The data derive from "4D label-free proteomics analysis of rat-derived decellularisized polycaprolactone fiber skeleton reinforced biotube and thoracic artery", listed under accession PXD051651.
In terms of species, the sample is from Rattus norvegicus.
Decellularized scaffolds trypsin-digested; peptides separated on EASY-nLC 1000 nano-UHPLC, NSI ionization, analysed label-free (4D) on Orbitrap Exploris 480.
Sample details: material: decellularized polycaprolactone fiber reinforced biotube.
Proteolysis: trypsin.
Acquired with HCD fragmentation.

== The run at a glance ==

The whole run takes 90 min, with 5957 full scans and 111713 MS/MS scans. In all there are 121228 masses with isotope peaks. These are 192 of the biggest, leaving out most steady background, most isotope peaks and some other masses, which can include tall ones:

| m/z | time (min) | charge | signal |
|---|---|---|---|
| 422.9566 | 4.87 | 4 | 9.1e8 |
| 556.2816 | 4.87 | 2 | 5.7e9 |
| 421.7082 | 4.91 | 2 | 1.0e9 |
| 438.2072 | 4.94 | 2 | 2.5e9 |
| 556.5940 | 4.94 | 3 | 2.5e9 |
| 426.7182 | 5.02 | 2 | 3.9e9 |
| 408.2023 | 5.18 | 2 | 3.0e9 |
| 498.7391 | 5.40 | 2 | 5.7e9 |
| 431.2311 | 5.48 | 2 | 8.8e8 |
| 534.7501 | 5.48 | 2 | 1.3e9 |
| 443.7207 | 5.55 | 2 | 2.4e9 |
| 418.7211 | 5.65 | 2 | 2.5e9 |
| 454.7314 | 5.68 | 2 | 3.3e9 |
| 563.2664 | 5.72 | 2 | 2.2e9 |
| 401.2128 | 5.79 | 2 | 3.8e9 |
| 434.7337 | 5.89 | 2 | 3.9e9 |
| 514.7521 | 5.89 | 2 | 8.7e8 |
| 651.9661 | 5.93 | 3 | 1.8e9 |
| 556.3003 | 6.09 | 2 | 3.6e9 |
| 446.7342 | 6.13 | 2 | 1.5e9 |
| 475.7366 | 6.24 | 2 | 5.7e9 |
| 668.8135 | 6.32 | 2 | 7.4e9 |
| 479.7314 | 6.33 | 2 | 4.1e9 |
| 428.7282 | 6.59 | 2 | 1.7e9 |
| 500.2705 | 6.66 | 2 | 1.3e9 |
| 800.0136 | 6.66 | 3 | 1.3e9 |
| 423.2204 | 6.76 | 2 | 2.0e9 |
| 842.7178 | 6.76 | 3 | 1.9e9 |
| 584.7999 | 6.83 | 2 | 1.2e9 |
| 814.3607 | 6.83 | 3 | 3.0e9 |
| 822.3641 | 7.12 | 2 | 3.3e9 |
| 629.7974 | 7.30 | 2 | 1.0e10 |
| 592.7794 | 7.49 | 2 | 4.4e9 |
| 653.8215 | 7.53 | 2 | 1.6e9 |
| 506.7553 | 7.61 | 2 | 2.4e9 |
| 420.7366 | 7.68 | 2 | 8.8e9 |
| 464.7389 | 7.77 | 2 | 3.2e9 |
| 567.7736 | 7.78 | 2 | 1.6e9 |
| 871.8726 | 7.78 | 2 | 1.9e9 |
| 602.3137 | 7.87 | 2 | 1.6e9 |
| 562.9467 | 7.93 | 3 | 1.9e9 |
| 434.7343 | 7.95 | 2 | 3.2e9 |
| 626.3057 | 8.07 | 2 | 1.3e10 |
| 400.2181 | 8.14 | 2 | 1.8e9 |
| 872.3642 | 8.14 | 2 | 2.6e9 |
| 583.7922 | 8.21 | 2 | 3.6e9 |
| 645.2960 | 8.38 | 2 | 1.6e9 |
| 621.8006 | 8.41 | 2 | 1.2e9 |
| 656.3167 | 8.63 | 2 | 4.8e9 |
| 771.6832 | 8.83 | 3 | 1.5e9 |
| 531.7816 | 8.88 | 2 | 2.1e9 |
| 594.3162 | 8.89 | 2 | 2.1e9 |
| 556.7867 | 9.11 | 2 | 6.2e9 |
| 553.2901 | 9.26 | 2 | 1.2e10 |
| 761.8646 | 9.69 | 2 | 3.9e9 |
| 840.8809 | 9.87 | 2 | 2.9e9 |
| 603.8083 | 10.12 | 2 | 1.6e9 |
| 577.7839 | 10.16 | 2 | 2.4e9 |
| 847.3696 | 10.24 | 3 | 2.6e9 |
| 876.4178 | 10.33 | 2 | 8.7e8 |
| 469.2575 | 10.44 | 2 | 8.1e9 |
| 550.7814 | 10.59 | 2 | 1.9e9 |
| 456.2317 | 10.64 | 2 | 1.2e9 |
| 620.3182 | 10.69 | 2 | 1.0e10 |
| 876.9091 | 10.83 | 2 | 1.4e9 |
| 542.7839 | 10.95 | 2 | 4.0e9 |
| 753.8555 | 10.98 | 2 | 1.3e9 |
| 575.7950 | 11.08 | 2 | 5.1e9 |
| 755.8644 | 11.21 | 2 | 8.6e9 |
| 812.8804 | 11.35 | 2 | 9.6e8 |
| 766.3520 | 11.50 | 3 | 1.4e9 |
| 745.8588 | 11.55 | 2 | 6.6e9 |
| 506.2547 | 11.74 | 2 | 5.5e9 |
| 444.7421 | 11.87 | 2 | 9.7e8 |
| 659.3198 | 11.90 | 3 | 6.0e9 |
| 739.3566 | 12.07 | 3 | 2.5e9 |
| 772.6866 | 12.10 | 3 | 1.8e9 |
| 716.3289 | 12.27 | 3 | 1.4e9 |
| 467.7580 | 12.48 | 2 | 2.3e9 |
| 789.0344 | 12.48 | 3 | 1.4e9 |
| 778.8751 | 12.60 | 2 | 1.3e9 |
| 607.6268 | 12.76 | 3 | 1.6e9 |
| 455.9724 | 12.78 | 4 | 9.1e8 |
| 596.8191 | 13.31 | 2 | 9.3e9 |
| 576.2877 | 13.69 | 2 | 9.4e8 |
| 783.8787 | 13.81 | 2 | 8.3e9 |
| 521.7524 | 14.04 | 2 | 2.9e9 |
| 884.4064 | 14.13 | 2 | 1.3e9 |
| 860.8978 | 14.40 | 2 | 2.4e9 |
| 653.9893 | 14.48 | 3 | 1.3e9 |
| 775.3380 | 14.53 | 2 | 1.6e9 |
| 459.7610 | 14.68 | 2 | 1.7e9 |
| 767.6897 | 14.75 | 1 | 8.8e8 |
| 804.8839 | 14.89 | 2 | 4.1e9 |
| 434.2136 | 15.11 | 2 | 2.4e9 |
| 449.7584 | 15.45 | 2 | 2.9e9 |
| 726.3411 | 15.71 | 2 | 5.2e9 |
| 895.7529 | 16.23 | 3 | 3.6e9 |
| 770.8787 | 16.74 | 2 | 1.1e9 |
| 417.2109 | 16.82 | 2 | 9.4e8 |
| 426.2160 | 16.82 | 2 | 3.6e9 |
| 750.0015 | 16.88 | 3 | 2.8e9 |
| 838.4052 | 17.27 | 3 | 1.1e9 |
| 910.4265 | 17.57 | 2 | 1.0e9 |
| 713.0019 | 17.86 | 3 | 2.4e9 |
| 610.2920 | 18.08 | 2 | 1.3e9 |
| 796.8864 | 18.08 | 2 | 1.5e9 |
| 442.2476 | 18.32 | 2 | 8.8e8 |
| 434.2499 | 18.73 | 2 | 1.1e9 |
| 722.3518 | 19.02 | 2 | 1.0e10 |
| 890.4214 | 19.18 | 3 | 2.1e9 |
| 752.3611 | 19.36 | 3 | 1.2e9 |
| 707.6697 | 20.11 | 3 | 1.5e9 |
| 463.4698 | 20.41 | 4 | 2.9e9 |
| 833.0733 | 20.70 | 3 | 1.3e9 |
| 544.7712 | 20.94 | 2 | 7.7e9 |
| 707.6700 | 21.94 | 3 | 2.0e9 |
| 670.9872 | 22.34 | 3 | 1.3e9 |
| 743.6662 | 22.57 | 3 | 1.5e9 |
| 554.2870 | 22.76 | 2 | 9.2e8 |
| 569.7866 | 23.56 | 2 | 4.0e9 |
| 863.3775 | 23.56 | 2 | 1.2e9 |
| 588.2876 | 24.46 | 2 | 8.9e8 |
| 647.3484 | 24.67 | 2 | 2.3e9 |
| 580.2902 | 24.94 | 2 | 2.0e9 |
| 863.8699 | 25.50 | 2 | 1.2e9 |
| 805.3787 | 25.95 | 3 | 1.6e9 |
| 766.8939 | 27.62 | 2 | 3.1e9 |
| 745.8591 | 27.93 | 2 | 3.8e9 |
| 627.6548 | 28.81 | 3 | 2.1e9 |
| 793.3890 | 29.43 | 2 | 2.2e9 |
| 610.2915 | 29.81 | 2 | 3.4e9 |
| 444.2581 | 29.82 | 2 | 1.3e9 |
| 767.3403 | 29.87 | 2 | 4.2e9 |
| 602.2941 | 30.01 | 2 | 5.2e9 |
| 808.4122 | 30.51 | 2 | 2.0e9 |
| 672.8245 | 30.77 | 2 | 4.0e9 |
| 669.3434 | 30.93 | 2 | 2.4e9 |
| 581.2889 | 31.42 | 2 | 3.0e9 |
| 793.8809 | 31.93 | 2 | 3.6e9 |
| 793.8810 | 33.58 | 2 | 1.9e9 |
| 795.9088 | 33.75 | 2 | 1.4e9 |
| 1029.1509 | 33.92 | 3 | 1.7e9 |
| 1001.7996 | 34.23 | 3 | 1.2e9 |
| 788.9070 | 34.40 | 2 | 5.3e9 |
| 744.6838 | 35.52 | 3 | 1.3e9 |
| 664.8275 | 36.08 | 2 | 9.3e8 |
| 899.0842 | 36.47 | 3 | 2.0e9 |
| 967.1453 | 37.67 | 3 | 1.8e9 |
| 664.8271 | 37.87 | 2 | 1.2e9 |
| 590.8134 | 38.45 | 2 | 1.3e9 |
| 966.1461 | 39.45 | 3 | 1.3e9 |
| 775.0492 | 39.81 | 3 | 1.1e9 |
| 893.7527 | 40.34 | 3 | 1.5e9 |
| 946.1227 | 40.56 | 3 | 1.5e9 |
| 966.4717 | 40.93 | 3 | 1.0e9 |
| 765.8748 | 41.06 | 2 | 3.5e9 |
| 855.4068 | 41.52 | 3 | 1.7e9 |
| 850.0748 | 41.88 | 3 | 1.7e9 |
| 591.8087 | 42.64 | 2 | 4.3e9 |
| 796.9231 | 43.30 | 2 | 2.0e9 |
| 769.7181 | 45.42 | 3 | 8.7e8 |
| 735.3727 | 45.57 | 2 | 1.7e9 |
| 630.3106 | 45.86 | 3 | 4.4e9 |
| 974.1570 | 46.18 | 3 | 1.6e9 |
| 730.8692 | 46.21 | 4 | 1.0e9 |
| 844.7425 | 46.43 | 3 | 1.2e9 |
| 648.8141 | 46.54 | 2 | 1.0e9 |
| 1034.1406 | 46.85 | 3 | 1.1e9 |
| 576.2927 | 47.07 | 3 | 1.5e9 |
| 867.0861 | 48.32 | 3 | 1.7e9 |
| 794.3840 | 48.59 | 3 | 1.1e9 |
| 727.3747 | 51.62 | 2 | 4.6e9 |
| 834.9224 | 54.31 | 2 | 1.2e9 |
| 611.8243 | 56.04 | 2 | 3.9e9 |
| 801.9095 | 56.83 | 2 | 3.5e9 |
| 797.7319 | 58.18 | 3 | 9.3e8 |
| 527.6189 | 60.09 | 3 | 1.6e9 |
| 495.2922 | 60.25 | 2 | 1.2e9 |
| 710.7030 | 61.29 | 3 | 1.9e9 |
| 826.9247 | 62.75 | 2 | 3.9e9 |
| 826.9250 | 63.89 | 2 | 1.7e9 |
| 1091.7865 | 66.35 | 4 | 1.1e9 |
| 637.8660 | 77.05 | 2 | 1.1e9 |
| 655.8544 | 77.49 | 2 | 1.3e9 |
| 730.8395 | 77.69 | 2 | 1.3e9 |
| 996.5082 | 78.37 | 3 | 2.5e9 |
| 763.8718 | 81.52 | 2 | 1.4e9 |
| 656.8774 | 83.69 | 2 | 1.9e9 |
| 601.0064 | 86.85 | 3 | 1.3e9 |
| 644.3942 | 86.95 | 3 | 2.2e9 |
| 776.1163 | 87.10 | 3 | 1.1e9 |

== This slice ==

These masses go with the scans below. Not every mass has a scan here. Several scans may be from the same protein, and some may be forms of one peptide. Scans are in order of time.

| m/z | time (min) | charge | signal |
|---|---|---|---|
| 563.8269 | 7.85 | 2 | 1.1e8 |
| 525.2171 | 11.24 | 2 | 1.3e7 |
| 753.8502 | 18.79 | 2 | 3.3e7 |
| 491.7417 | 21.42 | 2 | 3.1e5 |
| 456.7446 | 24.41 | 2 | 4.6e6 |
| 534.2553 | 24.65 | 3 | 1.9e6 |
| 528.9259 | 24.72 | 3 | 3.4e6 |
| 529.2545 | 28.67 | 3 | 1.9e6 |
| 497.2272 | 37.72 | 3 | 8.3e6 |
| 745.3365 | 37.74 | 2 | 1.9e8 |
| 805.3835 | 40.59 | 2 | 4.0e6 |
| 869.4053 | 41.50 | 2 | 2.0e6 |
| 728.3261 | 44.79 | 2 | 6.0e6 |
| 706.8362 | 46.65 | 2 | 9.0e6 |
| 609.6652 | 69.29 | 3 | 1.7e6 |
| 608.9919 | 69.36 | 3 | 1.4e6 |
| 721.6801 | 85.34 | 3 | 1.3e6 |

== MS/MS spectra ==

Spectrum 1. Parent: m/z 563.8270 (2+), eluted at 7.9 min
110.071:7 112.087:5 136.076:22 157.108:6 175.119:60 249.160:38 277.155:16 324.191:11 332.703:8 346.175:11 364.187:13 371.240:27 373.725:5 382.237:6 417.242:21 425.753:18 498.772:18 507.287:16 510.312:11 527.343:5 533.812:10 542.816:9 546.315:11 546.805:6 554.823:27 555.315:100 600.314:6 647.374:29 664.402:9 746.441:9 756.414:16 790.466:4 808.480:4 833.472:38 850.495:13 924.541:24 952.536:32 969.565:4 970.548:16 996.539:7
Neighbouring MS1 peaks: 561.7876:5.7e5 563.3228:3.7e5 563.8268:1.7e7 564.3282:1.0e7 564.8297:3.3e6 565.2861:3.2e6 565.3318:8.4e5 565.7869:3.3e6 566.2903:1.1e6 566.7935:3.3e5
Explained peaks:
110.071,imm H
112.087,imm R-NH3
136.076,imm Y
157.108,y1-H2O
175.119,y1
249.160,a2
277.155,b2
324.191,y5-NH3^2+
332.703,y5^2+
346.175,b3-H2O
364.187,b3
371.240,y3
373.725,y6-NH3^2+
382.237,y6^2+
417.242,y7-NH3^2+
425.753,y7^2+
498.772,y8-NH3^2+
507.287,y8^2+
510.312,y4-NH3
527.343,y4
554.823,precursor-H2O^2+
555.315,precursor-NH3^2+
600.314,b5
647.374,y5-NH3
664.402,y5
746.441,y6-NH3
756.414,b6
833.472,y7-NH3
850.495,y7
924.541,a8
952.536,b8
996.539,y8-NH3
Best match: LYSVHRPVR, probability 99%

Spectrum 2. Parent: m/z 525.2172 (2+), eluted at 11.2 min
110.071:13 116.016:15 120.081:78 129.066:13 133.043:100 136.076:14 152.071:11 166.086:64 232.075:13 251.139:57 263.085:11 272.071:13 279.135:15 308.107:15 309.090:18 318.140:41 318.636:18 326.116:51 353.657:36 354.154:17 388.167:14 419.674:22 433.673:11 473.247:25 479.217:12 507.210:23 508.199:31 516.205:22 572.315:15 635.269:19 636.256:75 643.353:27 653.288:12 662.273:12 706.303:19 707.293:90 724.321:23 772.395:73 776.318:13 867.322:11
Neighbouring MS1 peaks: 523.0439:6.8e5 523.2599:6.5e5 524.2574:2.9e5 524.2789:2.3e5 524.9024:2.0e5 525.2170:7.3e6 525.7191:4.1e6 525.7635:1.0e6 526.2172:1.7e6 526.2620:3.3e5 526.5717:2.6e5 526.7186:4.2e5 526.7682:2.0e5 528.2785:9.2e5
Explained peaks:
110.071,imm H
120.081,imm F
133.043,imm C(cam)
166.086,y1
232.075,AC[+57.0215] internal
272.071,b2-NH3
308.107,y2-H2O
318.140,b5-H2O^2+
318.636,b5-NH3^2+
326.116,y2
353.657,b6-H2O^2+
354.154,b6-NH3^2+
388.167,b3
433.673,b7-H2O^2+
507.210,b4-H2O
508.199,b4-NH3
516.205,precursor-H2O^2+
635.269,b5-H2O
636.256,b5-NH3
653.288,b5
662.273,y5
706.303,b6-H2O
707.293,b6-NH3
724.321,b6
867.322,b7-NH3
Best match: QC[+57.0215]VHQAC[+57.0215]F, probability 98%

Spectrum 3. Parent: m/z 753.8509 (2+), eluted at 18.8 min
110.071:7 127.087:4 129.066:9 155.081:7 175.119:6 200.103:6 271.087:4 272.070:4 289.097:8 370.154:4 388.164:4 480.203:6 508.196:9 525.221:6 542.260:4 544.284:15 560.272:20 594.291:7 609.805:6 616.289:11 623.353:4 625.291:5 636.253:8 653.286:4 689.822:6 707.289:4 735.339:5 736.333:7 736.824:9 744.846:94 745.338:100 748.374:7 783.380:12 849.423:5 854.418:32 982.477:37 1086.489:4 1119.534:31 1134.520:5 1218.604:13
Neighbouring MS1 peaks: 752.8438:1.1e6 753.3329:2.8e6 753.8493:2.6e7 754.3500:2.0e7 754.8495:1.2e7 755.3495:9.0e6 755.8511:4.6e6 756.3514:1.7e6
Against scan 2, this peptide measures about 457.27 Da heavier. Recurring here: scan 2's b3 and b5. Shifted by that mass: that scan's y1 to 623.353 (y5 here), y2 to 783.380 (y6 here), y5 to 1119.534 (y9 here).
Explained peaks:
110.071,imm H
175.119,y1
200.103,QA internal
271.087,b2-H2O
272.070,b2-NH3
289.097,b2
370.154,b3-H2O
388.164,b3
508.196,b4-NH3
525.221,b4
560.272,y9^2+
609.805,y10^2+
623.353,y5
625.291,a5
636.253,b5-NH3
653.286,b5
689.822,y11^2+
707.289,b6-NH3
744.846,precursor-H2O^2+
745.338,precursor-NH3^2+
783.380,y6
854.418,y7
982.477,y8
1119.534,y9
1218.604,y10
Best match: QC[+57.0215]VHQAC[+57.0215]FTSLR, probability 99%

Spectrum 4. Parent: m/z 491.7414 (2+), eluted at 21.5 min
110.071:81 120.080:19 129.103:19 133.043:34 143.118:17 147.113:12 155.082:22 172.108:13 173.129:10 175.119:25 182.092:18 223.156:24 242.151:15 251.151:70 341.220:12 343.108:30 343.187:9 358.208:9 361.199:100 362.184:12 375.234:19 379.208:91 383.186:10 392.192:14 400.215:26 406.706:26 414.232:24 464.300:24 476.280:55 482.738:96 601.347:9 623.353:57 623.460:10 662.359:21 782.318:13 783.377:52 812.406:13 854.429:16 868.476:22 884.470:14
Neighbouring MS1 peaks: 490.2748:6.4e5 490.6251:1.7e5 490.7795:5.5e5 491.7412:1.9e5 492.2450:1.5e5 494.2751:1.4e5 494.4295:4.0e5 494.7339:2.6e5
Compared with scan 3, this peptide measures about 524.22 Da lighter. Shared peaks include scan 3's y1, y5, y6 and y7.
Explained peaks:
120.080,imm F
133.043,imm C(cam)
172.108,a2
175.119,y1
182.092,b2-H2O
343.108,b3-NH3
358.208,y3-NH3
375.234,y3
383.186,y6-H2O^2+
392.192,y6^2+
476.280,y4
482.738,precursor-H2O^2+
623.353,y5
783.377,y6
854.429,y7
Best match: QAC[+57.0215]FTSLR, probability 99%

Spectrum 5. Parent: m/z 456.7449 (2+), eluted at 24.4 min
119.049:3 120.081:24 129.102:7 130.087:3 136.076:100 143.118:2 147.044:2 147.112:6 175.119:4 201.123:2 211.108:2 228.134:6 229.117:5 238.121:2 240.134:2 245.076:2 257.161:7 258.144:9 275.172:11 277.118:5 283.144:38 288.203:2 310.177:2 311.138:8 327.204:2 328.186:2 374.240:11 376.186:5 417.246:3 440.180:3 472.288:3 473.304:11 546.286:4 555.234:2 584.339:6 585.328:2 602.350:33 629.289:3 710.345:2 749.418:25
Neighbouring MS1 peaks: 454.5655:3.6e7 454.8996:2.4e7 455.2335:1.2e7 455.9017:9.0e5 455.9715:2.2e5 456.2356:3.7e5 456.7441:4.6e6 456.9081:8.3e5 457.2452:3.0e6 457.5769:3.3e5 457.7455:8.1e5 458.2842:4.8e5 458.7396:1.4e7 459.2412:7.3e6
Explained peaks:
120.081,imm F
129.102,y1-H2O
130.087,y1-NH3
136.076,imm Y
147.112,y1
201.123,EV-CO internal
211.108,EV-H2O internal
228.134,VQ internal
229.117,EV internal
257.161,y2-H2O
258.144,y2-NH3
275.172,y2
277.118,FE internal
283.144,a2
310.177,EVV-H2O internal
311.138,b2
327.204,VVQ internal
328.186,EVV internal
374.240,y3
376.186,FEV internal
440.180,b3
473.304,y4
584.339,y5-H2O
585.328,y5-NH3
602.350,y5
749.418,y6
Best match: YFEVVQK, probability 99%

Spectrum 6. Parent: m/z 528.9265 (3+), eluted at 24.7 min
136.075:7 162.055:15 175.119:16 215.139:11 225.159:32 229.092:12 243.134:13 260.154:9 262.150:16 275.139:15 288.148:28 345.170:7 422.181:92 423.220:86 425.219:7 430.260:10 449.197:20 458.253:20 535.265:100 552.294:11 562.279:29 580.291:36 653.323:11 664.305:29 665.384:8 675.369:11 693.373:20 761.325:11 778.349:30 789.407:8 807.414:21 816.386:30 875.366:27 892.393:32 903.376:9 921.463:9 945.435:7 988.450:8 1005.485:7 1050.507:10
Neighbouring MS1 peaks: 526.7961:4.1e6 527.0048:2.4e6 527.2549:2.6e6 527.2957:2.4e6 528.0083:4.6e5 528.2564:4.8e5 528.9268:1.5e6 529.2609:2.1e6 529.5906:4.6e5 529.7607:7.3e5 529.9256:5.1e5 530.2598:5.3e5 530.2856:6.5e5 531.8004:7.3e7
Explained peaks:
136.075,imm Y
175.119,y1
215.139,EI-CO internal
229.092,NN internal
243.134,EI internal
262.150,y2
422.181,y3
449.197,b3-H2O
535.265,y4
552.294,a4
562.279,b4-H2O
580.291,b4
664.305,y5
665.384,a5
675.369,b5-H2O
693.373,b5
761.325,y6-NH3
778.349,y6
789.407,b6-H2O
807.414,b6
875.366,y7-NH3
892.393,y7
921.463,b7
988.450,y8-NH3
1005.485,y8
1050.507,b8
Best match: RM[+15.9949]YIINNEIC[+57.0215]SR, probability 99%

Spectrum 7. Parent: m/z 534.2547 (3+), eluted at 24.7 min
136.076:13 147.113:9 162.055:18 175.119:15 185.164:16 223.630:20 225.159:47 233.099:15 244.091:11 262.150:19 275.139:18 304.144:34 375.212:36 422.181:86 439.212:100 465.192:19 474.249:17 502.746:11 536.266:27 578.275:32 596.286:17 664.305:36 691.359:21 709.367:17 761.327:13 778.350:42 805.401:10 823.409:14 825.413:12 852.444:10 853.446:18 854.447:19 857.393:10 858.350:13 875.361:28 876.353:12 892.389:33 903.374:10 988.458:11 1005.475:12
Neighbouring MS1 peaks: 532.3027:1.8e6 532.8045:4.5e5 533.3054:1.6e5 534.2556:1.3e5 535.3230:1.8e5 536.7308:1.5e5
Compared with scan 6, the neutral mass is about 15.98 Da heavier. Shared peaks include scan 6's y1, y2, y3, y5, y6, y7 and y8. Moved by the same mass: scan 6's b4 to 596.286, b5 to 709.367, b6 to 823.409.
Explained peaks:
136.076,imm Y
175.119,y1
233.099,b3-H2O^2+
244.091,NE internal
262.150,y2
422.181,y3
465.192,b3-H2O
578.275,b4-H2O
596.286,b4
664.305,y5
691.359,b5-H2O
709.367,b5
761.327,y6-NH3
778.350,y6
805.401,b6-H2O
823.409,b6
875.361,y7-NH3
892.389,y7
988.458,y8-NH3
1005.475,y8
Best match: RM[+31.9898]YIINNEIC[+57.0215]SR, probability 85%

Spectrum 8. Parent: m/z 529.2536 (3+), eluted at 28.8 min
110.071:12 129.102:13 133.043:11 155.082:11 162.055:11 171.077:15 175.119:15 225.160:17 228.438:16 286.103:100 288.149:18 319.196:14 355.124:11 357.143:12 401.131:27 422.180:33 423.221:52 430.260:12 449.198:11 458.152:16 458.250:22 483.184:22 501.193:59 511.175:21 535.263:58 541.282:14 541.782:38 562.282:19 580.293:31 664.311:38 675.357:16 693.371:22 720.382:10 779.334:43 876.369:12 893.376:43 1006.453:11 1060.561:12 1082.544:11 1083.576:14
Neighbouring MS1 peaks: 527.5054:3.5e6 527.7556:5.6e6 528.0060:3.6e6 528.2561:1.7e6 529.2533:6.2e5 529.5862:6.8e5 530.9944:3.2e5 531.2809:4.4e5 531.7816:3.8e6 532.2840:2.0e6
Relative to scan 6, the neutral mass is about 0.98 Da heavier. Recurring here: that scan's b4, b5, y1, y3, y4 and y5. Moved by the same mass: that scan's y6 to 779.334, y7 to 893.376, y8 to 1006.453.
Explained peaks:
133.043,imm C(cam)
175.119,y1
422.180,y3
449.198,b3-H2O
535.263,y4
562.282,b4-H2O
580.293,b4
664.311,y5
675.357,b5-H2O
693.371,b5
779.334,y6
893.376,y7
1006.453,y8
Best match: RM[+15.9949]YIINN[+0.9840]EIC[+57.0215]SR, probability 98%

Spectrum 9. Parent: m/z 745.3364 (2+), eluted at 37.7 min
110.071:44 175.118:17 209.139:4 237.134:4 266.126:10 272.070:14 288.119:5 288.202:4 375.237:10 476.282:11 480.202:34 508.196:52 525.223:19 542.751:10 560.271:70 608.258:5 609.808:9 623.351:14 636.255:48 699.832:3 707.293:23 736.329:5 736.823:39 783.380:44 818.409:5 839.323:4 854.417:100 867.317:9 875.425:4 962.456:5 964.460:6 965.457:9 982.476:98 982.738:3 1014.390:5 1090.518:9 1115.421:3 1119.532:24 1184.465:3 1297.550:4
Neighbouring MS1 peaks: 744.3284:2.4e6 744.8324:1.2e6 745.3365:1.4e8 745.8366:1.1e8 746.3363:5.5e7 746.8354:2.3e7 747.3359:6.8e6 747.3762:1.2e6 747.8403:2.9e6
Compared with scan 3, the neutral mass is about 17.03 Da lighter. Recurring here: scan 3's y1, y5, y6, y7, y8, y9, y9^2+ and y10^2+. Moved by the same mass: scan 3's b2 to 272.070, b4 to 508.196, b5 to 636.255.
Explained peaks:
110.071,imm H
175.118,y1
209.139,VH-CO internal
237.134,VH internal
266.126,HQ internal
272.070,b2
288.202,y2
375.237,y3
476.282,y4
480.202,a4
508.196,b4
525.223,C[+57.0215]VHQ internal
560.271,y9^2+
608.258,a5
609.808,y10^2+
623.351,y5
636.255,b5
707.293,b6
736.329,precursor-H2O^2+
736.823,precursor-NH3^2+
783.380,y6
839.323,a7
854.417,y7
867.317,b7
964.460,y8-H2O
965.457,y8-NH3
982.476,y8
1014.390,b8
1119.532,y9
1184.465,b10-H2O
1297.550,b11-H2O
Best match: [-17.0265]-QC[+57.0215]VHQAC[+57.0215]FTSLR, probability 99%

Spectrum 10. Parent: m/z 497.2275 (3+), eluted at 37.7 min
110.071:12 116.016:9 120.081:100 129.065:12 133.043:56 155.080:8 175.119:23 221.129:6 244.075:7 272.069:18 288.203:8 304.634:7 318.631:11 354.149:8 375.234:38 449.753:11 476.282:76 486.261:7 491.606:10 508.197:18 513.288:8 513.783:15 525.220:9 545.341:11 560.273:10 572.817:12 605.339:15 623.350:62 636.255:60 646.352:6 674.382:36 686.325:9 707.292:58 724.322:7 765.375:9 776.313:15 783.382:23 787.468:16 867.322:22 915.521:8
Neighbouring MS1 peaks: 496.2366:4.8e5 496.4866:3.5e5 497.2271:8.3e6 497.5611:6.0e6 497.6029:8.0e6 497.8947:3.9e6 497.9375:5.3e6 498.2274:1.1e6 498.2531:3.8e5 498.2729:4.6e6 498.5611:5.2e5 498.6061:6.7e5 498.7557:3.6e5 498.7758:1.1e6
Same neutral mass as scan 9, at another charge and at about the same time. Shared peaks include that scan's b7, y1, y2, y3, y4, y5, y6 and y9^2+.
Explained peaks:
110.071,imm H
120.081,imm F
133.043,imm C(cam)
175.119,y1
244.075,a2
272.069,b2
288.203,y2
318.631,b5^2+
354.149,b6^2+
375.234,y3
476.282,y4
508.197,b4
525.220,C[+57.0215]VHQ internal
560.273,y9^2+
605.339,y5-H2O
623.350,y5
636.255,b5
707.292,b6
765.375,y6-H2O
783.382,y6
867.322,b7
Best match: [-17.0265]-QC[+57.0215]VHQAC[+57.0215]FTSLR, probability 99%

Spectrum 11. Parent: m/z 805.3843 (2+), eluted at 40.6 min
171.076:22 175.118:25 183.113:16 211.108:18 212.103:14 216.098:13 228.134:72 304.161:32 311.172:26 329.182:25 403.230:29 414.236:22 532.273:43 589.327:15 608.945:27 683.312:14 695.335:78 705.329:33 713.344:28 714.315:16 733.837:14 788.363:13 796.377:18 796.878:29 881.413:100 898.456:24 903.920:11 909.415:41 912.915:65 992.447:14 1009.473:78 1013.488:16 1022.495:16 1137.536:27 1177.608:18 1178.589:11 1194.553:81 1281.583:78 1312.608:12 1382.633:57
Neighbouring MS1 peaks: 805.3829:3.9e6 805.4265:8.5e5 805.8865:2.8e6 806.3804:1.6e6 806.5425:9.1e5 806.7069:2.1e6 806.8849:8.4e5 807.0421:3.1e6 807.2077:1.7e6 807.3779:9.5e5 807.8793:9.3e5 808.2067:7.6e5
Explained peaks:
175.118,y1
211.108,b2-NH3
216.098,NT internal
228.134,b2
304.161,y2
311.172,b3-H2O
329.182,b3
403.230,y3
532.273,y4
683.312,y11-NH3^2+
695.335,y5
796.377,precursor-H2O^2+
796.878,precursor-H2O^2+ isotope
881.413,y6
992.447,y7-NH3
1009.473,y7
1137.536,y8
1194.553,y9
1281.583,y10
1382.633,y11
Best match: LNTSGQQWYEVER, probability 99%

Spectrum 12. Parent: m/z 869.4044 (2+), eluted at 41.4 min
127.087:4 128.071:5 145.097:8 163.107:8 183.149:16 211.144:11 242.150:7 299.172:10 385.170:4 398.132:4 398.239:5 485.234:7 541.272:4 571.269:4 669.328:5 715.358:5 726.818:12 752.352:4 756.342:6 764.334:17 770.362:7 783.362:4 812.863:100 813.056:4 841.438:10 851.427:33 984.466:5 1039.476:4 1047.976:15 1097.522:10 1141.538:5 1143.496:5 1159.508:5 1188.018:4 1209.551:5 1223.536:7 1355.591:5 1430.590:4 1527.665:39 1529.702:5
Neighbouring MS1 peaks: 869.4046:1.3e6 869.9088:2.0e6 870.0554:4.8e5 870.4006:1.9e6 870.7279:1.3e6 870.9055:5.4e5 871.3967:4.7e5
Explained peaks:
183.149,a2
211.144,b2
242.150,LQ internal
385.170,y4
541.272,y5
571.269,y10^2+
669.328,y6
764.334,y13^2+
783.362,b13^2+
812.863,y14^2+
1141.538,y10
1527.665,y13
Best match: LPPC[+57.0215]ENMNLQRPDGP, probability 99%

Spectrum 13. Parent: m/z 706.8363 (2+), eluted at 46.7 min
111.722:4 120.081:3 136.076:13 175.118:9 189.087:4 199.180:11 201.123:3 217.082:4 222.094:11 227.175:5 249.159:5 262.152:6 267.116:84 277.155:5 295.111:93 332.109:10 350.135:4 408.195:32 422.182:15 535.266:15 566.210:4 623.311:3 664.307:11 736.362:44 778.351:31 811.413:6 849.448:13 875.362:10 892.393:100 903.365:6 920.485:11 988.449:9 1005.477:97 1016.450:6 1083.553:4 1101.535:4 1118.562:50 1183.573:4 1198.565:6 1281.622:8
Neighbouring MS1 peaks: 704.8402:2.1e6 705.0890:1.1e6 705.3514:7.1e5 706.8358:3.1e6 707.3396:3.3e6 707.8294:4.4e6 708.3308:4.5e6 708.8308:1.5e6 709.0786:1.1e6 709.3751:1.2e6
Against scan 6, the neutral mass is about 172.10 Da lighter. Recurring here: that scan's y1, y2, y3, y4, y5, y6, y7 and y8. Shifted by that mass: that scan's b4 to 408.195 (b3 here).
Explained peaks:
136.076,imm Y
175.118,y1
199.180,II-CO internal
227.175,II internal
249.159,YI-CO internal
262.152,y2
267.116,a2
277.155,YI internal
295.111,b2
408.195,b3
422.182,y3
535.266,y4
664.307,y5
778.351,y6
875.362,y7-NH3
892.393,y7
988.449,y8-NH3
1005.477,y8
1101.535,y9-NH3
1118.562,y9
1281.622,y10
Best match: MYIINNEIC[+57.0215]SR, probability 99%
Probable second peptide in the scan: SEDYALPSYVDR (2+), giving b2 217.082, b3 332.109, b5 566.210, y6 736.362, y7 849.448, y8 920.485, y9 1083.553

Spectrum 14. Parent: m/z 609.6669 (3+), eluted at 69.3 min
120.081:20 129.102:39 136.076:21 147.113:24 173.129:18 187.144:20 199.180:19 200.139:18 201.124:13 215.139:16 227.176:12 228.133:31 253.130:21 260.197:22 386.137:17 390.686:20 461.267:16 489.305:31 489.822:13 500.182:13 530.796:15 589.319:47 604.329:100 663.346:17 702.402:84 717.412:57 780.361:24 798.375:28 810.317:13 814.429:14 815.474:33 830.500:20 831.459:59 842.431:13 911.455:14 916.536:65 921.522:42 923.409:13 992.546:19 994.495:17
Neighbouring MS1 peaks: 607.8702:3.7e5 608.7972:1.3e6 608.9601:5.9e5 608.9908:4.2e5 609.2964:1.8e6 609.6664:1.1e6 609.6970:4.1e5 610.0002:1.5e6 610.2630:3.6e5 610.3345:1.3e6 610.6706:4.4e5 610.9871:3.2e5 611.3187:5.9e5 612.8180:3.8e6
Explained peaks:
129.102,y1-H2O
147.113,y1
260.197,y2
390.686,b9-H2O^2+
589.319,y5
702.402,y6
780.361,b9-H2O
798.375,b9
911.455,b10
916.536,y8
994.495,b11-H2O
Best match: N[+0.9840]GKPAGQGSITILAEEIK, probability 85%

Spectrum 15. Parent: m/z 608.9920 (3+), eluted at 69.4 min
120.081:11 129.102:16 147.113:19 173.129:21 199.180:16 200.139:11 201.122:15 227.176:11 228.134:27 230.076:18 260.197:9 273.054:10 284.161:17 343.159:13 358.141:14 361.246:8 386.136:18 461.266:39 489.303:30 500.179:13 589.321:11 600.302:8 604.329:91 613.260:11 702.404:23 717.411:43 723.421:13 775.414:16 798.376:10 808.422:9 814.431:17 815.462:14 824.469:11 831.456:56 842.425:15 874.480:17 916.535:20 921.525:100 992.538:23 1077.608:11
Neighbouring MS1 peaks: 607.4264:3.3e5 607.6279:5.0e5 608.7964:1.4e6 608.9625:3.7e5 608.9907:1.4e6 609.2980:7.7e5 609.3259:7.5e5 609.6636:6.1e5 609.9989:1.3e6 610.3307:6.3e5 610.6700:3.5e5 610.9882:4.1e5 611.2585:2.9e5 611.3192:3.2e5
Explained peaks:
173.129,a2
201.122,b2
284.161,b3-H2O
461.266,y8^2+
723.421,y6
824.469,y7
921.525,y8
1077.608,y10
Best match: LSTVDMTGVPTLANLHR, probability 90%

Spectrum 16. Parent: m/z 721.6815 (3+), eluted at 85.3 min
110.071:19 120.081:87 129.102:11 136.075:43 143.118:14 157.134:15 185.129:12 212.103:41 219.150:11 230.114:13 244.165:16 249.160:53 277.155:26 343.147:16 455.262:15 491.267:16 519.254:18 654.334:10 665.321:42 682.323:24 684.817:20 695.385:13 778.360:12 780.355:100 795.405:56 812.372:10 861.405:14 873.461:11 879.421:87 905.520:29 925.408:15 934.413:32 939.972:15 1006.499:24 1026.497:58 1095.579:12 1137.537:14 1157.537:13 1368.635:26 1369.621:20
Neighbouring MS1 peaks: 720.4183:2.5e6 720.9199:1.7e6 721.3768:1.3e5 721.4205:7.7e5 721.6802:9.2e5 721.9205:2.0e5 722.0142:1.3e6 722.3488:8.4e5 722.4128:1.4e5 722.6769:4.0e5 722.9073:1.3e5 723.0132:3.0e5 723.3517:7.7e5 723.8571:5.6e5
Explained peaks:
120.081,imm F
129.102,y1-H2O
136.075,imm Y
157.134,AL-CO internal
185.129,AL internal
212.103,PN internal
249.160,a2
277.155,b2
343.147,PNM internal
491.267,y4
665.321,y6
682.323,b6
684.817,y12^2+
780.355,y7
795.405,b7
861.405,y8-H2O
879.421,y8
1006.499,b9
1026.497,y9
1137.537,b10
1157.537,y10
1368.635,y12
Best match: IYFGSNIPNMFVDSSC[+57.0215]ALK, probability 99%

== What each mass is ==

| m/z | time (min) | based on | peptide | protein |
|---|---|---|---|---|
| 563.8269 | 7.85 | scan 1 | LYSVHRPVR | Mfap5 |
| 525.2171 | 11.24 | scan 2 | QC[+57.0215]VHQAC[+57.0215]F | Mfap5 |
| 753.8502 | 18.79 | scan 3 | QC[+57.0215]VHQAC[+57.0215]FTSLR | Mfap5 |
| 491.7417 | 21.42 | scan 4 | QAC[+57.0215]FTSLR | Mfap5 |
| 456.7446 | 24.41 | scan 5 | YFEVVQK | Cpne3 |
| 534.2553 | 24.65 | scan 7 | RM[+31.9898]YIINNEIC[+57.0215]SR | Mfap5 |
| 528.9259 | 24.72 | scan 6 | RM[+15.9949]YIINNEIC[+57.0215]SR | Mfap5 |
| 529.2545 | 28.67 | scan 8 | RM[+15.9949]YIINN[+0.9840]EIC[+57.0215]SR | Mfap5 |
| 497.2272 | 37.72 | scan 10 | [-17.0265]-QC[+57.0215]VHQAC[+57.0215]FTSLR | Mfap5 |
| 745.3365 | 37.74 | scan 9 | [-17.0265]-QC[+57.0215]VHQAC[+57.0215]FTSLR | Mfap5 |
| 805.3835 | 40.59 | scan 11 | LNTSGQQWYEVER | Cpne3 |
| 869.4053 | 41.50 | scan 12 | LPPC[+57.0215]ENMNLQRPDGP | Mfap5 |
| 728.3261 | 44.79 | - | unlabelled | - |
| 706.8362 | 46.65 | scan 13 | MYIINNEIC[+57.0215]SR | Mfap5 |
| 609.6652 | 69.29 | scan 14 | N[+0.9840]GKPAGQGSITILAEEIK | Cpne3 |
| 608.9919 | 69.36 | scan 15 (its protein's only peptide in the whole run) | LSTVDMTGVPTLANLHR | Ptpmt1 (rests on one peptide) |
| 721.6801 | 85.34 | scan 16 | IYFGSNIPNMFVDSSC[+57.0215]ALK | Erlin1 |

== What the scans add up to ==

- Scans 1, 2, 3, 4, 6, 7, 8, 9, 10, 12 and 13: 7 peptides of Microfibril associated protein 5 (Mfap5, A0A0G2K9S8). These scans cover residues 157-189 and 222-236 of its 236 residues.
- Scans 5, 11 and 14: 3 peptides of Copine 3 (Cpne3, D3ZLA3). These scans cover residues 130-142, 163-169 and 214-231 of its 628 residues.